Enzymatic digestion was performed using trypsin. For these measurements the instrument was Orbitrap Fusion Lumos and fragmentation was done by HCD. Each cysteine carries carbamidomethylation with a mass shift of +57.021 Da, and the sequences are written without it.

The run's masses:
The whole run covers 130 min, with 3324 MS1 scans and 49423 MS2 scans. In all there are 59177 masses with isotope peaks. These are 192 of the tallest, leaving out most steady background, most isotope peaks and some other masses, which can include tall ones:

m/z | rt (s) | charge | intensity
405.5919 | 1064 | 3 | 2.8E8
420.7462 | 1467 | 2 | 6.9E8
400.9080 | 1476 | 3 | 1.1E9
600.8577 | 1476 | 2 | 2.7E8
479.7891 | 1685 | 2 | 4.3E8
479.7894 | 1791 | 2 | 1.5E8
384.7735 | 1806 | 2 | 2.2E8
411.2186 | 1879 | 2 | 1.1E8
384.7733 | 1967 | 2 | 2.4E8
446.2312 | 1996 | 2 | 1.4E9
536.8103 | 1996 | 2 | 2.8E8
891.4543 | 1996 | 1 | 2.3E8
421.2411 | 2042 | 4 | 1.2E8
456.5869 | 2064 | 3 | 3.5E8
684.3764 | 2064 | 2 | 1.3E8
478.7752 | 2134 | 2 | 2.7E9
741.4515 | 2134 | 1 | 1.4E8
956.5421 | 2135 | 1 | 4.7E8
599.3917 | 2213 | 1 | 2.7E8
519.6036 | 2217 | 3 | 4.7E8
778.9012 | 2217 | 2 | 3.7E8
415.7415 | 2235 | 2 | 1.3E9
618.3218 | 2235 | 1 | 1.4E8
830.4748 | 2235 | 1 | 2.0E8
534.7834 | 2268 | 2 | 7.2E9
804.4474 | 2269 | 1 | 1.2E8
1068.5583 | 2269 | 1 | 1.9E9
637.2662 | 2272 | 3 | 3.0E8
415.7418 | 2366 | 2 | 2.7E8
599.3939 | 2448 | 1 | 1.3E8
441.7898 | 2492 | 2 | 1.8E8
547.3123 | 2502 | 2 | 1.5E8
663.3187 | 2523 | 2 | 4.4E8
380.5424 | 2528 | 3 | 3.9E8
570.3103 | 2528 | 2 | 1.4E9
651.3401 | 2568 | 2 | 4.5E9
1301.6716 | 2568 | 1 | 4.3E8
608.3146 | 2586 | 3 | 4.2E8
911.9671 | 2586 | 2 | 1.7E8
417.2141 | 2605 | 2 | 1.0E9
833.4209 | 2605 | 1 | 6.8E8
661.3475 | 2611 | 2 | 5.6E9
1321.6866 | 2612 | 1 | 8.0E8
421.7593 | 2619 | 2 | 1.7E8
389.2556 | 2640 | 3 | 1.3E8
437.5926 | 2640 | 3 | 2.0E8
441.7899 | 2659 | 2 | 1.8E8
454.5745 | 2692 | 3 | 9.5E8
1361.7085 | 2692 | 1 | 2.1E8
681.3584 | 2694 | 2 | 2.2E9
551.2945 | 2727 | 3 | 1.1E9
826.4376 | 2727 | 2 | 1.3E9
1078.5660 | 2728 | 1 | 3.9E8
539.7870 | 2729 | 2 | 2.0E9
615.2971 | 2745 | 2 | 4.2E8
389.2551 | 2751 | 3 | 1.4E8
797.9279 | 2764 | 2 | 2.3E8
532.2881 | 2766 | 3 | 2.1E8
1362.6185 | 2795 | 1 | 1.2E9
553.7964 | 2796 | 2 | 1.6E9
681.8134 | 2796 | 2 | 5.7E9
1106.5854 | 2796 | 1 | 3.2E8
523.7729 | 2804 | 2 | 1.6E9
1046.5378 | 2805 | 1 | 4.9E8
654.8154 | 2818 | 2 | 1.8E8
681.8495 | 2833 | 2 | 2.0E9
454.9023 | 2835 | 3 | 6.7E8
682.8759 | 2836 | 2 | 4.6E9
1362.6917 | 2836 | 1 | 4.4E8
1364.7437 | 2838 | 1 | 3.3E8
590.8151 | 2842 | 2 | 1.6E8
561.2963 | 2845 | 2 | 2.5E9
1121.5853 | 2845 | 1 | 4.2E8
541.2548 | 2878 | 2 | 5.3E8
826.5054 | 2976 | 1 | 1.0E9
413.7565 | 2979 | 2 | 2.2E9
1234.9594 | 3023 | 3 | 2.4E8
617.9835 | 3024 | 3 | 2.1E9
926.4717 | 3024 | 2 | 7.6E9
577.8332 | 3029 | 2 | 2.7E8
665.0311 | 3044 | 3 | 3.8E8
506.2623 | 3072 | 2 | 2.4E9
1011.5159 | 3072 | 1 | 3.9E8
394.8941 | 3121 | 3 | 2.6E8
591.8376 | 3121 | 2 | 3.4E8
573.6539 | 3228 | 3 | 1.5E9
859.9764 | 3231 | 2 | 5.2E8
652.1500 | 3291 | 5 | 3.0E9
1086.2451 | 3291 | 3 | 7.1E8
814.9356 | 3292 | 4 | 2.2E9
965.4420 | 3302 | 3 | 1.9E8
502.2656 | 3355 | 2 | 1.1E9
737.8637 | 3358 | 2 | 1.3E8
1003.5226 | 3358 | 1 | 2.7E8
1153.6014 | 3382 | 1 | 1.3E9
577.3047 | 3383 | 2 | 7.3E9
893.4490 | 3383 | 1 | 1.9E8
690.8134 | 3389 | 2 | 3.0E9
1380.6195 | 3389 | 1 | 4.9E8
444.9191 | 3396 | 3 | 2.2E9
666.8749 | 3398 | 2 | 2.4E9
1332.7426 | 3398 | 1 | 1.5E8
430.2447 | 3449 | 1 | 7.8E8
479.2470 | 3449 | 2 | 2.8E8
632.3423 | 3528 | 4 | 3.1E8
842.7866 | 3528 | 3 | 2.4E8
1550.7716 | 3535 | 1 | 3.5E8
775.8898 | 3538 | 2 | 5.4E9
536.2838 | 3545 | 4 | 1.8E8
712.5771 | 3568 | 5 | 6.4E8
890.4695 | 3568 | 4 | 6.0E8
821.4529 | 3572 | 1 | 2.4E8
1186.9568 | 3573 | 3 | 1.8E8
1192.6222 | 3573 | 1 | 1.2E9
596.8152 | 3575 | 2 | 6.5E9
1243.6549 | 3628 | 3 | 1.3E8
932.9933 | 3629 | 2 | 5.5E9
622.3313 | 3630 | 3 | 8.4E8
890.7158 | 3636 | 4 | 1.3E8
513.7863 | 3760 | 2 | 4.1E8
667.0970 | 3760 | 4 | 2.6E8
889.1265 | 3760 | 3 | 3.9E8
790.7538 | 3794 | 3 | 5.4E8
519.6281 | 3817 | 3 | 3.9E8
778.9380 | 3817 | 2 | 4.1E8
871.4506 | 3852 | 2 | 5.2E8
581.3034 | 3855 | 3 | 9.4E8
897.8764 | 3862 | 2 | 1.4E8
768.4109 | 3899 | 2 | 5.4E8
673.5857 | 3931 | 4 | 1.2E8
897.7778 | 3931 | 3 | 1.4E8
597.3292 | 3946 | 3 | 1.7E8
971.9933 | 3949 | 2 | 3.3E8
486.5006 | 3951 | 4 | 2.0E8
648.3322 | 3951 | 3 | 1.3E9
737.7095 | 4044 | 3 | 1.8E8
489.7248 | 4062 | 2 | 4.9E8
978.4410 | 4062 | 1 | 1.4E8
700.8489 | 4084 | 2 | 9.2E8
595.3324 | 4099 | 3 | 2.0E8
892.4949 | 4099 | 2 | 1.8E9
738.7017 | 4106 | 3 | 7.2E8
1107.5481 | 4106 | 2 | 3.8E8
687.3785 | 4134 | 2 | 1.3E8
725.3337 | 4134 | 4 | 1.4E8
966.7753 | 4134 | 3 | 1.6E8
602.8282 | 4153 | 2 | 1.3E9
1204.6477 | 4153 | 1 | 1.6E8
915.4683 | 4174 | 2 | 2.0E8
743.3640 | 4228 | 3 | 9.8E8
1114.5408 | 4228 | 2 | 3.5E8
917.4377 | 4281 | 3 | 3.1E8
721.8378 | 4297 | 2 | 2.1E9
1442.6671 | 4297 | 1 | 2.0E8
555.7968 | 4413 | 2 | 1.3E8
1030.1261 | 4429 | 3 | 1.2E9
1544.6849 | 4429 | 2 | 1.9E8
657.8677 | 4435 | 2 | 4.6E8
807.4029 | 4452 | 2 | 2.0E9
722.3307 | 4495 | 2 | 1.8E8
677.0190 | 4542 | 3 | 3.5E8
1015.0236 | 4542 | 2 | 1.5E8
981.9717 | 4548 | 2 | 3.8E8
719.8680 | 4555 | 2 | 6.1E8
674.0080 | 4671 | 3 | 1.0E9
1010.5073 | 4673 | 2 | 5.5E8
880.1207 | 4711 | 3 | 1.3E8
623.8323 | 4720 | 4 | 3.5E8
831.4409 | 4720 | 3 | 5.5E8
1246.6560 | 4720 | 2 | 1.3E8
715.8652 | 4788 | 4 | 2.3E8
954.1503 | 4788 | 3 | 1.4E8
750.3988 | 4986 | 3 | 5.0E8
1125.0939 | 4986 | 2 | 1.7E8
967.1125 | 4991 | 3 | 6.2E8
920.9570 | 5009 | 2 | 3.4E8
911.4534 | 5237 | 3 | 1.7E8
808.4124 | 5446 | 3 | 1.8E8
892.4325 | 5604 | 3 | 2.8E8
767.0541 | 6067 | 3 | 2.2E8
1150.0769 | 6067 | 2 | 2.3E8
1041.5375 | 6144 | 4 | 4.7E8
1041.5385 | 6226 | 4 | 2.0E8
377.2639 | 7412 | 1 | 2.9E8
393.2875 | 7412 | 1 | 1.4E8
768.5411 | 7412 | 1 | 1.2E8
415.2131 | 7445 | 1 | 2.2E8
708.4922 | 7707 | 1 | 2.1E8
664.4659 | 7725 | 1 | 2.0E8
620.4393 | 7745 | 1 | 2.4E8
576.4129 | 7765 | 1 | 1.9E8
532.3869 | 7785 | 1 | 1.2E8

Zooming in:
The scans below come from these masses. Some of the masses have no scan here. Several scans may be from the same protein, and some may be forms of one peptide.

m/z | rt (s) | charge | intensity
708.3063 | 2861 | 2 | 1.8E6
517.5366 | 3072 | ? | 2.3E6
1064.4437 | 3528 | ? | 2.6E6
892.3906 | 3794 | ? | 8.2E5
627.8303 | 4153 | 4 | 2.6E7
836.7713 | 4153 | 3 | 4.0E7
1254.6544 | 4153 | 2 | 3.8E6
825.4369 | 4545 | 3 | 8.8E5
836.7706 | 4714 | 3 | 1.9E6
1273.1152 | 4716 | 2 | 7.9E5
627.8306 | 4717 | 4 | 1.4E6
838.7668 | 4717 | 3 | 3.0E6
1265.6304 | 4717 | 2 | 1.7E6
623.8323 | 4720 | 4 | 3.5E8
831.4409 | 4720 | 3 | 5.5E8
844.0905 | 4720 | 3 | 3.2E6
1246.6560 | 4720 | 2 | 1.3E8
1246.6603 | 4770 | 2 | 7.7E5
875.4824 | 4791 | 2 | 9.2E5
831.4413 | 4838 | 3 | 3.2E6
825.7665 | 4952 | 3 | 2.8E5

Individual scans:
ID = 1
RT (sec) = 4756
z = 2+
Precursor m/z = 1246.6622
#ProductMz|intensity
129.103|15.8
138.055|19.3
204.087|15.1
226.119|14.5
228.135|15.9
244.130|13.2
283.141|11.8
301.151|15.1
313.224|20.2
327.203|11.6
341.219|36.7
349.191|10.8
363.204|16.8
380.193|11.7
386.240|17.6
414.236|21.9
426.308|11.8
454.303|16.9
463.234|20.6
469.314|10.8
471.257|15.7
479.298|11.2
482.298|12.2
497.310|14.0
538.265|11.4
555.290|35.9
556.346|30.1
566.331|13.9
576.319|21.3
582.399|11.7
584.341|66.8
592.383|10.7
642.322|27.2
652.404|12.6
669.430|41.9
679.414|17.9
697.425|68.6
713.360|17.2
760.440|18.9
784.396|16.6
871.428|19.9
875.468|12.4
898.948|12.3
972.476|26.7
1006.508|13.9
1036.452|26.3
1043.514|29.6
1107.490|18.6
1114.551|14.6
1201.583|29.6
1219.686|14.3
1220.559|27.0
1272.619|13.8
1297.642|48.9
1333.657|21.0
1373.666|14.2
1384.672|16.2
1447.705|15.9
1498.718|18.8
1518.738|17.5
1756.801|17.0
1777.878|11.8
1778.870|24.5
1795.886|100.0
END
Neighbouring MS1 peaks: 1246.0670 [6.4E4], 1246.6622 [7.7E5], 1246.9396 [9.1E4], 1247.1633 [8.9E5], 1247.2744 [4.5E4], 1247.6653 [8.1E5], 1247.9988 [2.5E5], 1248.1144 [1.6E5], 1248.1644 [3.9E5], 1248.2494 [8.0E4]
Peak annotations: {"349.19": "y3 +AMK", "463.23": "y4 +N", "576.32": "y5 +L", "760.44": "y7 +AI", "875.47": "y8 +D", "1006.51": "y9 +M", "1297.64": "y12 +PGH", "1384.67": "y13 +S", "1498.72": "y14 +N", "1795.89": "y17 +PTV", "244.13": "b2 +DK", "301.15": "b3 +G", "414.24": "b4 +I", "471.26": "b5 +G", "584.34": "b6 +L", "697.43": "b7 +I", "129.10": "y1-H2O", "1777.88": "y17-H2O", "1778.87": "y17-NH3", "226.12": "b2-H2O", "283.14": "b3-H2O", "566.33": "b6-H2O", "679.41": "b7-H2O", "386.24": "a4", "556.35": "a6", "669.43": "a7", "228.14": "LN internal", "341.22": "ILN internal"}
Best hit: DKGIGLIPTVNSPGHMDAILNAMK [0.99]

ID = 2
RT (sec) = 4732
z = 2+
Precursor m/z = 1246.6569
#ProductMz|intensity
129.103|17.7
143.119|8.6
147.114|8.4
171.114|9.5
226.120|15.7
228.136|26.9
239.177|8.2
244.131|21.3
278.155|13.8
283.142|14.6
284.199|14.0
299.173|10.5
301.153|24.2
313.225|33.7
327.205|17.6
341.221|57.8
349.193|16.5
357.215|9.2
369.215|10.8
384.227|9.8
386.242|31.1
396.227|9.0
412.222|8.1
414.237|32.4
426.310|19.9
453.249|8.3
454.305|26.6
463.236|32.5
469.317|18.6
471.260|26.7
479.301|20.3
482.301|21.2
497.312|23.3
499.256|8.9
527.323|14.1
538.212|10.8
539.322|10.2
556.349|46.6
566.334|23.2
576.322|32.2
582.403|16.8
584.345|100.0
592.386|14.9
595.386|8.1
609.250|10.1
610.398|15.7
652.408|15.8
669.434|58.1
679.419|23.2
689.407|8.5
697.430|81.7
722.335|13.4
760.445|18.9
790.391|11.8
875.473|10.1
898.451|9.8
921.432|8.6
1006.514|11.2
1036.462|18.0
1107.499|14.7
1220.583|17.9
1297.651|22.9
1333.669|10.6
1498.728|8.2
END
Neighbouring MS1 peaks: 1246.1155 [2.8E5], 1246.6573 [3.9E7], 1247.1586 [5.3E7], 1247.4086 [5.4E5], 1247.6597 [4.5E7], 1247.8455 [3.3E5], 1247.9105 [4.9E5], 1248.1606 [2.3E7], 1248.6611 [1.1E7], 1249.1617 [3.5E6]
The same precursor as scan 1 and at about the same time. Recurring here: that scan's y3, y4, y5, y7, y8, y9, y12 and y14.
Peak annotations: {"147.11": "y1 +K", "278.16": "y2 +M", "349.19": "y3 +A", "463.24": "y4 +N", "576.32": "y5 +L", "689.41": "y6 +I", "760.45": "y7 +A", "875.47": "y8 +D", "1006.51": "y9 +M", "1297.65": "y12 +PGH", "1498.73": "y14 +NS", "898.45": "y17^2 +PTV", "244.13": "b2 +DK", "301.15": "b3 +G", "414.24": "b4 +I", "471.26": "b5 +G", "584.35": "b6 +L", "697.43": "b7 +I", "129.10": "y1-H2O", "790.39": "y15-H2O^2", "226.12": "b2-H2O", "283.14": "b3-H2O", "396.23": "b4-H2O", "453.25": "b5-H2O", "566.33": "b6-H2O", "679.42": "b7-H2O", "386.24": "a4", "556.35": "a6", "669.43": "a7", "143.12": "GI-CO internal", "171.11": "GI internal", "228.14": "LN internal", "284.20": "IGL internal", "299.17": "LNA internal", "341.22": "ILN internal", "412.22": "PTVN internal", "499.26": "PTVNS internal", "538.21": "PGHMD internal", "609.25": "PGHMDA internal"}
Best hit: DKGIGLIPTVNSPGHMDAILNAMK [0.99]

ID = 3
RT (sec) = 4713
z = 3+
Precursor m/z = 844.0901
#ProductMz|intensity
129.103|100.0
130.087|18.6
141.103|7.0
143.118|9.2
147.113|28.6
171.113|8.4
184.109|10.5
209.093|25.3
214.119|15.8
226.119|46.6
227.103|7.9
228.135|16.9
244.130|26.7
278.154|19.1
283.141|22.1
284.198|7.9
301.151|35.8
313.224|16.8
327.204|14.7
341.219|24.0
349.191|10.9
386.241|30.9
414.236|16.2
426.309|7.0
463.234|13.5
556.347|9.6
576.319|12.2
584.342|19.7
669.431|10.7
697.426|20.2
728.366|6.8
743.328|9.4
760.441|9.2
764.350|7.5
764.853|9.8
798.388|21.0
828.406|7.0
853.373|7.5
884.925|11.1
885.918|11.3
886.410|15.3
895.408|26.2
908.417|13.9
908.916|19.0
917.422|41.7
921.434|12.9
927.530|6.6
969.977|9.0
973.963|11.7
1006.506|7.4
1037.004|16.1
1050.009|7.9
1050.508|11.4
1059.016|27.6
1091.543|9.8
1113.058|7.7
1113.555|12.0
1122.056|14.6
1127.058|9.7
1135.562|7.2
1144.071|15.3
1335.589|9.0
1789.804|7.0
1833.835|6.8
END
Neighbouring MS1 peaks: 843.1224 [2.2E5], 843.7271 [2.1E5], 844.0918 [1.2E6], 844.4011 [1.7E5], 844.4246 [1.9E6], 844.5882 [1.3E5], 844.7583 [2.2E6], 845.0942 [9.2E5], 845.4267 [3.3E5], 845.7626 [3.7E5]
Peak annotations: none made
Best hit: unassigned

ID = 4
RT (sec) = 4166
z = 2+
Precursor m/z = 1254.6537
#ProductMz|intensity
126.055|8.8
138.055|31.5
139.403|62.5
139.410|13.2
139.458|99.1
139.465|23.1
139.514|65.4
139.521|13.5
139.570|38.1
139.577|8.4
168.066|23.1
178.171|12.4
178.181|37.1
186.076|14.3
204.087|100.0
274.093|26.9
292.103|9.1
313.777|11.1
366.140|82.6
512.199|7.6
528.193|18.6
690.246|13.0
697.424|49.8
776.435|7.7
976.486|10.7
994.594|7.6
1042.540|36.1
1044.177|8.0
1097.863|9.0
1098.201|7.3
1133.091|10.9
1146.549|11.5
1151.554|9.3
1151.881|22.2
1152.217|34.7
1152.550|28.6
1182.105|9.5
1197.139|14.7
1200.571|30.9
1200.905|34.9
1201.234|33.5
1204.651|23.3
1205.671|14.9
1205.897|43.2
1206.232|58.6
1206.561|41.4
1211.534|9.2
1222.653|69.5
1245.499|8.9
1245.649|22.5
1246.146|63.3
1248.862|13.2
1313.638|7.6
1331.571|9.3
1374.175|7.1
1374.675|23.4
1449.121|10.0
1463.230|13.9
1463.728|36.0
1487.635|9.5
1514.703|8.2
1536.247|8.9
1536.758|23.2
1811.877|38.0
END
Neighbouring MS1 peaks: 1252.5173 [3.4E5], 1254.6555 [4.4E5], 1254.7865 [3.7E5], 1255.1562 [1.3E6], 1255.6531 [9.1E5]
Compared with scan 1, the neutral mass is about 15.98 Da heavier. Recurring here: that scan's b7. Shifted by that mass: that scan's y7 to 776.44, y12 to 1313.64, y14 to 1514.70, y17 to 1811.88.
Peak annotations: {"776.44": "y7", "1313.64": "y12", "1514.70": "y14 +NS", "1811.88": "y17 +PTV", "1133.09": "y22^2", "1197.14": "y23^2 +K", "697.42": "b7", "994.59": "b10 +PTV", "1222.65": "prec-CH4SO^2", "1245.65": "prec-H2O^2", "1246.15": "prec-NH3^2"}
Best hit: DKGIGLIPTVNSPGHMDAILNAM(ox)K [0.75] / DKGIGLIPTVNSPGHM(ox)DAILNAMK [0.15]
The fragments leave the site open.

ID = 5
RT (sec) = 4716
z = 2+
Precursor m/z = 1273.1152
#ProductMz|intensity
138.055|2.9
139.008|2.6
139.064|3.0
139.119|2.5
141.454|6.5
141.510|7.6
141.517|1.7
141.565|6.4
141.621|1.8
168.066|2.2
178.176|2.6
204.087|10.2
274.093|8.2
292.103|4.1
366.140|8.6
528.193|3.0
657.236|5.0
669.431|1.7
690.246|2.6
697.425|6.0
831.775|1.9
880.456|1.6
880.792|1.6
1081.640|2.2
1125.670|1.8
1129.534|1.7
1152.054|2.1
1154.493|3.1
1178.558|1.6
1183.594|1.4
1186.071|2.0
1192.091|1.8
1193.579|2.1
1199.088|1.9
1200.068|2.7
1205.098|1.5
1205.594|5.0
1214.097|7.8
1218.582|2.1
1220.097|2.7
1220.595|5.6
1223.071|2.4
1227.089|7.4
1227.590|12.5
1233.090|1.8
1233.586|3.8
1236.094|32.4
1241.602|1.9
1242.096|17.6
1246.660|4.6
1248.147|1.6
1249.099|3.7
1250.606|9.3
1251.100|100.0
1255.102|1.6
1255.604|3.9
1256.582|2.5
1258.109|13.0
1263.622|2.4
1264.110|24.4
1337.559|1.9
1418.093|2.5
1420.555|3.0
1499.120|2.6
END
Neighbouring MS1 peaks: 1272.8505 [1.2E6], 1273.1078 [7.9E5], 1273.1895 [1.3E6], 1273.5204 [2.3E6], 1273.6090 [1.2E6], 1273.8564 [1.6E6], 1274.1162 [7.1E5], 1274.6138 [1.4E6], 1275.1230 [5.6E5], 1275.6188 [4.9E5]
Peak annotations: {"697.43": "b7", "1200.07": "b23^2", "1420.56": "y13-NH3", "669.43": "a7", "1264.11": "prec-H2O^2"}
Best hit: DKGIGLIPTVNSPGHMDAILNAMK plus an iron(III) ion in place of three protons (+52.911 Da), site not determined [0.30]

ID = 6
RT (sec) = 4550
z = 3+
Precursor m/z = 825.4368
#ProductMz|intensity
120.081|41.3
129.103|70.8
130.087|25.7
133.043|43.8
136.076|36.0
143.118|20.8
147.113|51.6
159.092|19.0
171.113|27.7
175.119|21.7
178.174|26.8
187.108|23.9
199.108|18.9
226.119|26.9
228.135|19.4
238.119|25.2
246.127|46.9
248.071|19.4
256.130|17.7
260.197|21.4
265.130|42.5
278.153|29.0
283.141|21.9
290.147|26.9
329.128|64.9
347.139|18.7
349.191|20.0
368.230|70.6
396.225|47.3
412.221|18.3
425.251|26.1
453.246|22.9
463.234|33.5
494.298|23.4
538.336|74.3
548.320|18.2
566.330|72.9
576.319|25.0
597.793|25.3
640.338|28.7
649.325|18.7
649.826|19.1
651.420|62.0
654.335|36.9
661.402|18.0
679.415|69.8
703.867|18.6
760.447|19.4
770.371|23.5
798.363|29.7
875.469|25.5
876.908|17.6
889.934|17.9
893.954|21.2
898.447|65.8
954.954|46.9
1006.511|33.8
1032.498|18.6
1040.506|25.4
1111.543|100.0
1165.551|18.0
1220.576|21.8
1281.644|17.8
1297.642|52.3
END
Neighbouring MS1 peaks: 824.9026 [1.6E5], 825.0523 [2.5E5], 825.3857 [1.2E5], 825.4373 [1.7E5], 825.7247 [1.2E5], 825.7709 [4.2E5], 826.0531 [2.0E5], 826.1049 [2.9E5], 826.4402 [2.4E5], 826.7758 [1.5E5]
Compared with scan 2, the neutral mass is about 18.01 Da lighter. Recurring here: that scan's y3, y4, y5, y7, y8, y9, y12 and y17^2. Moved by the same mass: that scan's b2 to 226.12, b3 to 283.14, b4 to 396.23, b5 to 453.25, b6 to 566.33.
Peak annotations: {"147.11": "y1 +K", "278.15": "y2 +M", "349.19": "y3 +A", "463.23": "y4 +N", "576.32": "y5 +L", "760.45": "y7 +AI", "875.47": "y8 +D", "1006.51": "y9 +M", "1297.64": "y12 +PGH", "649.33": "y12^2", "898.45": "y17^2", "226.12": "b2 +D(-h2o)K", "283.14": "b3 +G", "396.23": "b4 +I", "453.25": "b5 +G", "566.33": "b6 +L", "679.42": "b7 +I", "129.10": "y1-H2O", "130.09": "y1-NH3", "889.93": "y17-NH3^2", "265.13": "b3-H2O", "548.32": "b6-H2O", "661.40": "b7-H2O", "368.23": "a4", "425.25": "a5", "538.34": "a6", "651.42": "a7", "228.14": "GIG internal", "412.22": "PTVN internal", "649.83": "y12^2 iso1"}
Best hit: D(-h2o)KGIGLIPTVNSPGHMDAILNAMK [0.85]

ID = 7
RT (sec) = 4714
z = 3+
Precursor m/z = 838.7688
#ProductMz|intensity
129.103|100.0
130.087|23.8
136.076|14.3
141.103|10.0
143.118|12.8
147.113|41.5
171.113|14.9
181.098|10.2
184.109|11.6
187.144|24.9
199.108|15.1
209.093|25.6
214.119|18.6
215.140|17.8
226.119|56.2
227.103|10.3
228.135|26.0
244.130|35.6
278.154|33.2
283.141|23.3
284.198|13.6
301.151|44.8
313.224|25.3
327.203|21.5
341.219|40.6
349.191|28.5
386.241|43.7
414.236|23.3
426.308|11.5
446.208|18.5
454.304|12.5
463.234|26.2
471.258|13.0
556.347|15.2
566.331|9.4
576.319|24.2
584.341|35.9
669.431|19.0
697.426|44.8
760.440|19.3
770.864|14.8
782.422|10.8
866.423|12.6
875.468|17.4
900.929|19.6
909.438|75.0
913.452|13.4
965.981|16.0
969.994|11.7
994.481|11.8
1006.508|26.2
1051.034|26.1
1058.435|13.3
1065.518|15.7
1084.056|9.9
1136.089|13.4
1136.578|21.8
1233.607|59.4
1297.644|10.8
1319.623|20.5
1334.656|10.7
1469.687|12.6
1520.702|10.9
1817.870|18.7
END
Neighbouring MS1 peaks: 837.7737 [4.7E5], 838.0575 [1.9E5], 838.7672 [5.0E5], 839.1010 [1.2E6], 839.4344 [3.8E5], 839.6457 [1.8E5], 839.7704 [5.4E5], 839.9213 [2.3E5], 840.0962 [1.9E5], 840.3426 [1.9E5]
Peak annotations: none made
Best hit: unassigned

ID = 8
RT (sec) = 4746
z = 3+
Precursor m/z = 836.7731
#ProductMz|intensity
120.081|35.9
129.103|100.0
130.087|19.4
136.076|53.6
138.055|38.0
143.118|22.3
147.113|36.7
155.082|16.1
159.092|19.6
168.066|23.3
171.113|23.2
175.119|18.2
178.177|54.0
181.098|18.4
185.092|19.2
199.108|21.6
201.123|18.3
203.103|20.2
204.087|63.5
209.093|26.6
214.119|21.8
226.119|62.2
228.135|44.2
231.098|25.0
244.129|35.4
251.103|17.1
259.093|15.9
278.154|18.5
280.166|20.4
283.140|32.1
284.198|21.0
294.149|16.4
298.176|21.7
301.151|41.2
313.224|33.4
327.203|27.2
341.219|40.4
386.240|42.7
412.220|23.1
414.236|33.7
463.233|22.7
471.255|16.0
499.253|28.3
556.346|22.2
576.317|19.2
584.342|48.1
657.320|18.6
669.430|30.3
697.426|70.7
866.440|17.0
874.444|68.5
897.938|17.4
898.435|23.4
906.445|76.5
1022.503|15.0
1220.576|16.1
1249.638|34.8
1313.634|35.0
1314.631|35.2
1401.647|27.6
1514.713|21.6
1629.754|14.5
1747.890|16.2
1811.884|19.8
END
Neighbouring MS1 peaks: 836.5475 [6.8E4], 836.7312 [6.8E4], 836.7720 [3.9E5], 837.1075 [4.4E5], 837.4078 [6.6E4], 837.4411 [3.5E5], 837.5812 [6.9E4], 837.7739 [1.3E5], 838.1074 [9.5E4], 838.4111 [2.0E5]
Against scan 1, the neutral mass is about 15.99 Da heavier. Recurring here: that scan's b2, b3, b4, b5, b6, b7, y4 and y5. Moved by the same mass: scan 1's y9 to 1022.50, y12 to 1313.63, y14 to 1514.71, y17 to 1811.88.
Peak annotations: {"147.11": "y1 +K", "278.15": "y2 +M", "463.23": "y4 +NA", "576.32": "y5 +L", "1022.50": "y9", "1313.63": "y12 +PGH", "657.32": "y12^2", "1514.71": "y14 +NS", "1811.88": "y17 +PTV", "906.45": "y17^2", "244.13": "b2 +DK", "301.15": "b3 +G", "414.24": "b4 +I", "471.26": "b5 +G", "584.34": "b6 +L", "697.43": "b7 +I", "129.10": "y1-H2O", "130.09": "y1-NH3", "1249.64": "y12-CH4SO", "1747.89": "y17-CH4SO", "874.44": "y17-CH4SO^2", "897.94": "y17-NH3^2", "226.12": "b2-H2O", "283.14": "b3-H2O", "199.11": "b4-NH3^2", "386.24": "a4", "556.35": "a6", "669.43": "a7", "228.14": "GIG internal", "280.17": "PTV-H2O internal", "284.20": "IGL internal", "298.18": "PTV internal", "341.22": "ILN internal", "412.22": "PTVN internal", "499.25": "PTVNS internal", "898.44": "y17-NH3^2 iso1", "1314.63": "y12 iso1"}
Best hit: DKGIGLIPTVNSPGHM(ox)DAILNAMK [0.99]

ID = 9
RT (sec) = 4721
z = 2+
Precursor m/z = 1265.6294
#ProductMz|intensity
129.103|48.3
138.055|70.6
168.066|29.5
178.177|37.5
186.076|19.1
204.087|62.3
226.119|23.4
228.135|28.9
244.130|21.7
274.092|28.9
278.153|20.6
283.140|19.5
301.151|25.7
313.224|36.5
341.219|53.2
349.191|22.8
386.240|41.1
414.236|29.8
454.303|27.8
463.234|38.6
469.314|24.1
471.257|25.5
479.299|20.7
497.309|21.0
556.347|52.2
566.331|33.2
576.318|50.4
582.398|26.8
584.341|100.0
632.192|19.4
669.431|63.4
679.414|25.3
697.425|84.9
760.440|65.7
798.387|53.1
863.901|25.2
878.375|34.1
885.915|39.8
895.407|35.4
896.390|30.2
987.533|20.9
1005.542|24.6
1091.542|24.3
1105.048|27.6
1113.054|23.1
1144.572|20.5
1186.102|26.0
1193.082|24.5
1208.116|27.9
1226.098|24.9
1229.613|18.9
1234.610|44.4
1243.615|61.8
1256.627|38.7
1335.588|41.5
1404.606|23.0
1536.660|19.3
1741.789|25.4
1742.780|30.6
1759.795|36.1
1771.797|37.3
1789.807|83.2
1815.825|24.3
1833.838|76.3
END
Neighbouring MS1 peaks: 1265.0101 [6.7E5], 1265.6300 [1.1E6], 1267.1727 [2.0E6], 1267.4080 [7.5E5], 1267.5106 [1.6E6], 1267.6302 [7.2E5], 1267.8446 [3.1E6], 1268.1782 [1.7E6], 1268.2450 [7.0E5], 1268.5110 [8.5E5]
Against scan 1, this peptide measures about 37.93 Da heavier. Shared peaks include that scan's b4, b5, b6, b7, y3, y4, y5 and y7. Moved by the same mass: that scan's y12 to 1335.59, y14 to 1536.66, y17 to 1833.84.
Peak annotations: {"278.15": "y2 +MK", "349.19": "y3 +A", "463.23": "y4 +N", "576.32": "y5 +L", "760.44": "y7 +AI", "1335.59": "y12", "1536.66": "y14 +NS", "1833.84": "y17 +PTV", "1208.12": "y23^2", "244.13": "b2 +DK", "301.15": "b3 +G", "414.24": "b4 +I", "471.26": "b5 +G", "584.34": "b6 +L", "697.43": "b7 +I", "885.92": "b17^2", "1091.54": "b21^2", "129.10": "y1-H2O", "895.41": "y8-H2O", "896.39": "y8-NH3", "1404.61": "y13-H2O", "1815.83": "y17-H2O", "226.12": "b2-H2O", "283.14": "b3-H2O", "566.33": "b6-H2O", "679.41": "b7-H2O", "386.24": "a4", "556.35": "a6", "669.43": "a7", "1256.63": "prec-H2O^2", "228.14": "LN internal", "341.22": "ILN internal"}
Best hit: DKGIGLIPTVNSPGHMDAILNAMK with a calcium ion in place of two protons (+37.947 Da); the site is not settled [0.90]

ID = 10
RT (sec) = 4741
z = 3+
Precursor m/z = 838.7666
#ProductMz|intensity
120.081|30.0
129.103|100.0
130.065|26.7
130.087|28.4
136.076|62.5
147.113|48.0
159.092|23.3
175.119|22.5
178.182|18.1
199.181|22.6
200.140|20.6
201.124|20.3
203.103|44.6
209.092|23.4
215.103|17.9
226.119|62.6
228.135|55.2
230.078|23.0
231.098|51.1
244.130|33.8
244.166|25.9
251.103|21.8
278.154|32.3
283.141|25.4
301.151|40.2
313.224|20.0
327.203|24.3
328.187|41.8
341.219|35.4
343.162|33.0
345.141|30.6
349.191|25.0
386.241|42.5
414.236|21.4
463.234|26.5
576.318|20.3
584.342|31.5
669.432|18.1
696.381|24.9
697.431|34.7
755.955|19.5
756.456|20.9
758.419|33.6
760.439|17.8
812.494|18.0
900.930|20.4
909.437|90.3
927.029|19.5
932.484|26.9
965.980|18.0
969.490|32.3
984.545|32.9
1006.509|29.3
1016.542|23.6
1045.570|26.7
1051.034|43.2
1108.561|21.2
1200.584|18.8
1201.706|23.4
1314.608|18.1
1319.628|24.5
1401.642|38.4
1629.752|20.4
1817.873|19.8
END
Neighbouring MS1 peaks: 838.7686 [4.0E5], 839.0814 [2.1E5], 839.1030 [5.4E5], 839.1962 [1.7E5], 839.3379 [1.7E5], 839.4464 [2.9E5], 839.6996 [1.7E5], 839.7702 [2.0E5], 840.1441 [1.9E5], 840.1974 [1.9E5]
Peak annotations: none made
Best hit: unassigned

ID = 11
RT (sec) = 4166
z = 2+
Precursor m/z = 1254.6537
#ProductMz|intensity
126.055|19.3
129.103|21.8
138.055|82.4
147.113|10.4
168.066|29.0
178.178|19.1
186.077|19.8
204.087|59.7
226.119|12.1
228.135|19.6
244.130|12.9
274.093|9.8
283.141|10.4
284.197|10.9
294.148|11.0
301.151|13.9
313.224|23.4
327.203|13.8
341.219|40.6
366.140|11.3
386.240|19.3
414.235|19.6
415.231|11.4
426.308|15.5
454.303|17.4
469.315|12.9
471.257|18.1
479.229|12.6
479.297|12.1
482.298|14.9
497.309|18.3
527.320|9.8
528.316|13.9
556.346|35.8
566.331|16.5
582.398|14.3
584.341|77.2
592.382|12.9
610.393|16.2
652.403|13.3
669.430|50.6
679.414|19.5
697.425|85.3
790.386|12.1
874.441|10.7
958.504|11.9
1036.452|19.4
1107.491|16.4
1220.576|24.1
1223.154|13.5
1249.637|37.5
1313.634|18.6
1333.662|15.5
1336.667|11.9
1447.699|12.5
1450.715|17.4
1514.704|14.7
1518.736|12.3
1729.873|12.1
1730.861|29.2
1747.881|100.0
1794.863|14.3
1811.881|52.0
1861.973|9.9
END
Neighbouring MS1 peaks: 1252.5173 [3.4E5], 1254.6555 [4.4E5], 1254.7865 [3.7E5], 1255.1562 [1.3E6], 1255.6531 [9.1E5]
The same neutral mass as scan 8, at another charge, but 10 min earlier. A modification may sit on another residue here, which would move the fragments between the two sites. The peaks in common include scan 8's b4, b5, b6, b7, y1, y12, y14 and y17.
Peak annotations: {"147.11": "y1 +K", "294.15": "y2 +M(ox)", "479.23": "y4 +NA", "1313.63": "y12", "1514.70": "y14 +NS", "1811.88": "y17 +PTV", "244.13": "b2 +DK", "301.15": "b3 +G", "414.24": "b4 +I", "471.26": "b5 +G", "584.34": "b6 +L", "697.43": "b7 +I", "129.10": "y1-H2O", "415.23": "y4-CH4SO", "528.32": "y5-CH4SO", "874.44": "y8-NH3", "958.50": "y9-CH4SO", "1249.64": "y12-CH4SO", "1336.67": "y13-CH4SO", "1450.72": "y14-CH4SO", "1747.88": "y17-CH4SO", "1794.86": "y17-NH3", "226.12": "b2-H2O", "283.14": "b3-H2O", "566.33": "b6-H2O", "679.41": "b7-H2O", "386.24": "a4", "556.35": "a6", "669.43": "a7", "228.14": "GIG internal", "284.20": "IGL internal", "341.22": "ILN internal"}
Best hit: DKGIGLIPTVNSPGHMDAILNAM(ox)K [0.90]

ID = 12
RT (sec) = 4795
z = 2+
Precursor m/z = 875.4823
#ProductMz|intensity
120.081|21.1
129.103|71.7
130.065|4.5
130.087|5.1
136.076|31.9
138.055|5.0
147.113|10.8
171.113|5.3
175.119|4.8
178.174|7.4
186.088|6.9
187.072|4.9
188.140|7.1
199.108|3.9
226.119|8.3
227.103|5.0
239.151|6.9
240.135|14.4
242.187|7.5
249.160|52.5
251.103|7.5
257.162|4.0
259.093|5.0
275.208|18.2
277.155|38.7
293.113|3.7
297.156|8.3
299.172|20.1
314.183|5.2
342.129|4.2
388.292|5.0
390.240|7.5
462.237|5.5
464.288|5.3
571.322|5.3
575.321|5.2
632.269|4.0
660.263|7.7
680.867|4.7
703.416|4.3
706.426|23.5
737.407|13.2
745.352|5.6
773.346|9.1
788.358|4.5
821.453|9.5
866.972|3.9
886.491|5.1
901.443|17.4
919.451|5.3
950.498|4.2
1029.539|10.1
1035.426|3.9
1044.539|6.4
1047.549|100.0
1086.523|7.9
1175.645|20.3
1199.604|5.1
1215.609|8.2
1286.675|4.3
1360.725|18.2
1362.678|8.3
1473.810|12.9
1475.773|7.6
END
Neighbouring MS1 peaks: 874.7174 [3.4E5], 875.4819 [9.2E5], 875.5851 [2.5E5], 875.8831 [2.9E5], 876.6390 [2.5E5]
Peak annotations: {"147.11": "y1 +K", "275.21": "y2 +K", "388.29": "y3 +L", "706.43": "y7", "821.45": "y8 +D", "950.50": "y9 +E", "1047.55": "y10 +P", "1175.65": "y11 +K", "1360.73": "y13 +GQ", "680.87": "y13^2", "1473.81": "y14 +L", "737.41": "y14^2", "277.16": "b2 +YI", "390.24": "b3 +L", "575.32": "b5 +GQ", "703.42": "b6 +K", "1044.54": "b9 +PED", "1215.61": "b12 +GGG", "1362.68": "b13 +F", "129.10": "y1-H2O", "130.09": "y1-NH3", "1029.54": "y10-H2O", "1286.68": "y12-NH3", "249.16": "a2", "866.97": "prec-NH3^2", "171.11": "LG internal", "186.09": "GQ internal", "199.11": "PE-CO internal", "227.10": "PE internal", "242.19": "LK internal", "257.16": "QK internal", "299.17": "LGQ internal", "314.18": "GQK internal", "342.13": "PED internal", "120.08": "imm(F)", "136.08": "imm(Y)"}
Best hit: YILGQKPEDGGGFLKK [0.99]

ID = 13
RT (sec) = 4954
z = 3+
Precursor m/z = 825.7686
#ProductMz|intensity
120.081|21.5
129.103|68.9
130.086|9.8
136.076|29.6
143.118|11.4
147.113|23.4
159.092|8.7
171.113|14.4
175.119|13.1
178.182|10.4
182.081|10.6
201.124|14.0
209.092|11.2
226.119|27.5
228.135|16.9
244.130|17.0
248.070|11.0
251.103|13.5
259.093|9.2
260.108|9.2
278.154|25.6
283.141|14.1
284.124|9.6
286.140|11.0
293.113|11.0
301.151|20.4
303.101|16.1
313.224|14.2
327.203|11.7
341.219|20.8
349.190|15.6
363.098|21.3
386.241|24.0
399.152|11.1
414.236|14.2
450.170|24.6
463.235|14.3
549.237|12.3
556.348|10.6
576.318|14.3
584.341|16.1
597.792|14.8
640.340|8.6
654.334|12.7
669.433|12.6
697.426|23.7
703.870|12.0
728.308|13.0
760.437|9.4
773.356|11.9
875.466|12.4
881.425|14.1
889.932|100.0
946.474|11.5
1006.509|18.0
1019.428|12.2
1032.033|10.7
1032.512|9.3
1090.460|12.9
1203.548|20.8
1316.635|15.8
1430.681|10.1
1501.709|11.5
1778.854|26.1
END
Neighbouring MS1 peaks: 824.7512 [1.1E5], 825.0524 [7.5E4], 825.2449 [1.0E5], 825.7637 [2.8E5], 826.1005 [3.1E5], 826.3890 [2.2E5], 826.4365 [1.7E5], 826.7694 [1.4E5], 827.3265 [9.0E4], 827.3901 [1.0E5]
Relative to scan 2, this peptide measures about 17.02 Da lighter. Shared peaks include scan 2's y1, y2, y3, y4, y5, y7, y8 and y9. Moved by the same mass, divided by the ion's charge: that scan's y17^2 to 889.93.
Peak annotations: {"147.11": "y1 +K", "278.15": "y2 +M", "349.19": "y3 +A", "463.24": "y4 +N", "576.32": "y5 +L", "760.44": "y7 +AI", "875.47": "y8 +D", "1006.51": "y9 +M", "1778.85": "y17", "889.93": "y17^2", "946.47": "y18^2 +I", "244.13": "b2 +DK", "301.15": "b3 +G", "414.24": "b4 +I", "584.34": "b6 +GL", "697.43": "b7 +I", "129.10": "y1-H2O", "130.09": "y1-NH3", "881.43": "y17-NH3^2", "226.12": "b2-H2O", "283.14": "b3-H2O", "284.12": "b3-NH3", "386.24": "a4", "556.35": "a6", "669.43": "a7", "143.12": "GI-CO internal", "171.11": "GI internal", "201.12": "TV internal", "228.14": "LN internal", "341.22": "ILN internal"}
Best hit: DKGIGLIPTVN(-nh3)SPGHMDAILNAMK [0.65]

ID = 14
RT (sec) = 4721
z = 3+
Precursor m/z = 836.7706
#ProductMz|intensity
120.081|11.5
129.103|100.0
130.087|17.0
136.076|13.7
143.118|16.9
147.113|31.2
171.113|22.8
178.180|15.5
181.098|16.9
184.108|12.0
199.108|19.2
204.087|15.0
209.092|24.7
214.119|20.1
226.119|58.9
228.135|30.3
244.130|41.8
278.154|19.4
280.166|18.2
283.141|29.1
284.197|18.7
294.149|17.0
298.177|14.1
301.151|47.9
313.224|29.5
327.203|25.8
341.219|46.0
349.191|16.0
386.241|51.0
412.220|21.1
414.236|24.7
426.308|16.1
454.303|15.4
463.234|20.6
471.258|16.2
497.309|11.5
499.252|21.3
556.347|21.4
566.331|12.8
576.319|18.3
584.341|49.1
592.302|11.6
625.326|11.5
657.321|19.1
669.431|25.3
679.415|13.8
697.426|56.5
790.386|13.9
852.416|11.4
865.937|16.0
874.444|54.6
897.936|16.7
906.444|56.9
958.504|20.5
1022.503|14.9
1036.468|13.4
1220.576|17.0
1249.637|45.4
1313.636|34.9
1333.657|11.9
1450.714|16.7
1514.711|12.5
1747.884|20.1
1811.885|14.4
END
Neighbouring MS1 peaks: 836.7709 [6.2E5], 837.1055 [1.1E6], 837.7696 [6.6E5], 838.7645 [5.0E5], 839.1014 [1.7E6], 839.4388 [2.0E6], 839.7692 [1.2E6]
The same neutral mass as scan 11, at another charge, but 9 min later. A modification may sit on another residue here, which would move the fragments between the two sites. Recurring here: scan 11's b4, b5, b6, b7, y1, y12, y14 and y17.
Peak annotations: {"147.11": "y1 +K", "278.15": "y2 +M", "349.19": "y3 +A", "463.23": "y4 +N", "576.32": "y5 +L", "1022.50": "y9", "1313.64": "y12 +PGH", "657.32": "y12^2", "1514.71": "y14 +NS", "1811.89": "y17 +PTV", "906.44": "y17^2", "244.13": "b2 +DK", "301.15": "b3 +G", "414.24": "b4 +I", "471.26": "b5 +G", "584.34": "b6 +L", "697.43": "b7 +I", "129.10": "y1-H2O", "130.09": "y1-NH3", "958.50": "y9-CH4SO", "1249.64": "y12-CH4SO", "625.33": "y12-CH4SO^2", "1450.71": "y14-CH4SO", "1747.88": "y17-CH4SO", "874.44": "y17-CH4SO^2", "897.94": "y17-NH3^2", "226.12": "b2-H2O", "283.14": "b3-H2O", "199.11": "b4-NH3^2", "566.33": "b6-H2O", "679.42": "b7-H2O", "865.94": "b17-H2O^2", "386.24": "a4", "556.35": "a6", "669.43": "a7", "143.12": "GI-CO internal", "171.11": "GI internal", "214.12": "VN internal", "228.14": "LN internal", "280.17": "PTV-H2O internal", "284.20": "IGL internal", "298.18": "PTV internal", "341.22": "ILN internal", "412.22": "PTVN internal", "499.25": "PTVNS internal"}
Best hit: DKGIGLIPTVNSPGHM(ox)DAILNAMK [0.99]

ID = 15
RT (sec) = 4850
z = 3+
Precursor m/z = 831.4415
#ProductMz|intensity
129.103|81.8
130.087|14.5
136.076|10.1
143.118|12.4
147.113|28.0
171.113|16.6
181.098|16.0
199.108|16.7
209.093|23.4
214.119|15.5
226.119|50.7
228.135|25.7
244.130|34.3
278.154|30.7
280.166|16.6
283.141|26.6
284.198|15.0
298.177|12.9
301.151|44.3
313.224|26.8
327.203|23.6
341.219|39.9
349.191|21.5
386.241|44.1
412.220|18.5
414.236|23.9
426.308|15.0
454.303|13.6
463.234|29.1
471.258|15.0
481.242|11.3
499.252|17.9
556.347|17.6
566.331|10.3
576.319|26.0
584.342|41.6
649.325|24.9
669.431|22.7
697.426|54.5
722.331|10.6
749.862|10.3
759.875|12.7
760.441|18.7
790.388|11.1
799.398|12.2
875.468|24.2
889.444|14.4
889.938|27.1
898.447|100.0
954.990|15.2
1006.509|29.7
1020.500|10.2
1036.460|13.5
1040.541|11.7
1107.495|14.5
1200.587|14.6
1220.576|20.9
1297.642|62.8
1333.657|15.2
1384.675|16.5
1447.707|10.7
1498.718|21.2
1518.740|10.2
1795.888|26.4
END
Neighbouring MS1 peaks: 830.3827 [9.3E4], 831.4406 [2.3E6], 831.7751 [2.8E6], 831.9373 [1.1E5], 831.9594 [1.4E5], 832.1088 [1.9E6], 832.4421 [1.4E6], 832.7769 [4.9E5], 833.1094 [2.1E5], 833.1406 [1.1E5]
The same neutral mass as scan 2, in a different charge state, but 2 min later. Recurring here: that scan's y4, y5, y7, y8, y9, y12, y14 and y17^2.
Peak annotations: {"147.11": "y1 +K", "278.15": "y2 +M", "349.19": "y3 +A", "463.23": "y4 +N", "576.32": "y5 +L", "760.44": "y7 +AI", "875.47": "y8 +D", "1006.51": "y9 +M", "1200.59": "y11 +GH", "1297.64": "y12 +P", "649.33": "y12^2", "1384.68": "y13 +S", "1498.72": "y14 +N", "749.86": "y14^2", "799.40": "y15^2 +V", "1795.89": "y17 +PT", "898.45": "y17^2", "954.99": "y18^2 +I", "244.13": "b2 +DK", "301.15": "b3 +G", "414.24": "b4 +I", "471.26": "b5 +G", "584.34": "b6 +L", "697.43": "b7 +I", "129.10": "y1-H2O", "130.09": "y1-NH3", "790.39": "y15-H2O^2", "889.44": "y17-H2O^2", "889.94": "y17-NH3^2", "226.12": "b2-H2O", "283.14": "b3-H2O", "199.11": "b4-NH3^2", "566.33": "b6-H2O", "386.24": "a4", "556.35": "a6", "669.43": "a7", "143.12": "GI-CO internal", "171.11": "GI internal", "214.12": "VN internal", "228.14": "LN internal", "280.17": "PTV-H2O internal", "284.20": "IGL internal", "298.18": "PTV internal", "341.22": "ILN internal", "412.22": "PTVN internal", "499.25": "PTVNS internal"}
Best hit: DKGIGLIPTVNSPGHMDAILNAMK [0.99]

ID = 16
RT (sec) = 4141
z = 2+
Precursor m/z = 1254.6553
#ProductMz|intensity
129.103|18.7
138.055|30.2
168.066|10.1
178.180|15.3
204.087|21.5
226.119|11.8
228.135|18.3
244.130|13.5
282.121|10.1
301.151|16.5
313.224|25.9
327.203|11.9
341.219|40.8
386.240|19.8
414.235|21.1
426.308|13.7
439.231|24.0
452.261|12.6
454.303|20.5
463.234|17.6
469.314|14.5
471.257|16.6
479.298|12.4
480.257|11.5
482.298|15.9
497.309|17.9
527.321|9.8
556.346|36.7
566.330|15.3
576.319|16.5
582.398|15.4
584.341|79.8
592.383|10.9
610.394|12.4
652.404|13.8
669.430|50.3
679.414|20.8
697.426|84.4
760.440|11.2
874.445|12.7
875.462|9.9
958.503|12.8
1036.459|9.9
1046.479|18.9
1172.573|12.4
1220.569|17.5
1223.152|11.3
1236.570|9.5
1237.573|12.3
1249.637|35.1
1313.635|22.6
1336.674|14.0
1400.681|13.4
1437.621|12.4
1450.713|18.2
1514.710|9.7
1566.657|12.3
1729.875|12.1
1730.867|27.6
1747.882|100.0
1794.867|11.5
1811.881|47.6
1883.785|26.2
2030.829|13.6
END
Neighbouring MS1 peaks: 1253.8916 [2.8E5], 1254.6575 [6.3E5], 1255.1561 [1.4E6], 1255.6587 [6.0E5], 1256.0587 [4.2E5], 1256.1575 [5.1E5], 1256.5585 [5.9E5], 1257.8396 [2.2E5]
The same neutral mass as scan 8, in a different charge state, but 10 min earlier. The peaks in common include that scan's b5, b6, b7, y4, y5, y12, y14 and y17.
Peak annotations: {"463.23": "y4", "576.32": "y5 +L", "760.44": "y7 +AI", "875.46": "y8 +D", "1313.64": "y12", "1514.71": "y14 +NS", "1811.88": "y17 +PTV", "244.13": "b2 +DK", "301.15": "b3 +G", "414.24": "b4 +I", "471.26": "b5 +G", "584.34": "b6 +L", "697.43": "b7 +I", "129.10": "y1-H2O", "958.50": "y9-CH4SO", "1249.64": "y12-CH4SO", "1336.67": "y13-CH4SO", "1450.71": "y14-CH4SO", "1747.88": "y17-CH4SO", "1794.87": "y17-NH3", "226.12": "b2-H2O", "566.33": "b6-H2O", "679.41": "b7-H2O", "1730.87": "b17-H2O", "386.24": "a4", "556.35": "a6", "669.43": "a7", "228.14": "GIG internal", "341.22": "ILN internal"}
Best hit: DKGIGLIPTVNSPGHM(ox)DAILNAMK [0.98]

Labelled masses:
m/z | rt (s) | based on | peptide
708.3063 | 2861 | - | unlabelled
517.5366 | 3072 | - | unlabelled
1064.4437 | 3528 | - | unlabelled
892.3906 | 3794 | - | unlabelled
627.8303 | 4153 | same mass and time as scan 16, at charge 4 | DKGIGLIPTVNSPGHM(ox)DAILNAMK
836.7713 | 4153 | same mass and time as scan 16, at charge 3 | DKGIGLIPTVNSPGHM(ox)DAILNAMK
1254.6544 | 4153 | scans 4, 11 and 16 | DKGIGLIPTVNSPGHM(ox)DAILNAMK
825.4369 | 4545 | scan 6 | D(-h2o)KGIGLIPTVNSPGHMDAILNAMK
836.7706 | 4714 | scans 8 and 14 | DKGIGLIPTVNSPGHM(ox)DAILNAMK
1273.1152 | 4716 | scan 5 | DKGIGLIPTVNSPGHMDAILNAMK with an iron(III) ion in place of three protons (+52.911 Da) (unlocalised) (only a guess)
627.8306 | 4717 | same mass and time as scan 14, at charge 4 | DKGIGLIPTVNSPGHM(ox)DAILNAMK
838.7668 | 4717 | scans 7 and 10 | unlabelled
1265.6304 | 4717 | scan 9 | DKGIGLIPTVNSPGHMDAILNAMK + a calcium ion in place of two protons (+37.947 Da) (site open)
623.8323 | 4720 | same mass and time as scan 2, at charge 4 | DKGIGLIPTVNSPGHMDAILNAMK
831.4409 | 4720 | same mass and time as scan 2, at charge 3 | DKGIGLIPTVNSPGHMDAILNAMK
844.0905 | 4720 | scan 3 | unlabelled
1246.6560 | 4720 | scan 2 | DKGIGLIPTVNSPGHMDAILNAMK
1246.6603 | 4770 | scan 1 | DKGIGLIPTVNSPGHMDAILNAMK
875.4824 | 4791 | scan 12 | YILGQKPEDGGGFLKK
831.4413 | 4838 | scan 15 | DKGIGLIPTVNSPGHMDAILNAMK
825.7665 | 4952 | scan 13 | DKGIGLIPTVN(-nh3)SPGHMDAILNAMK (uncertain)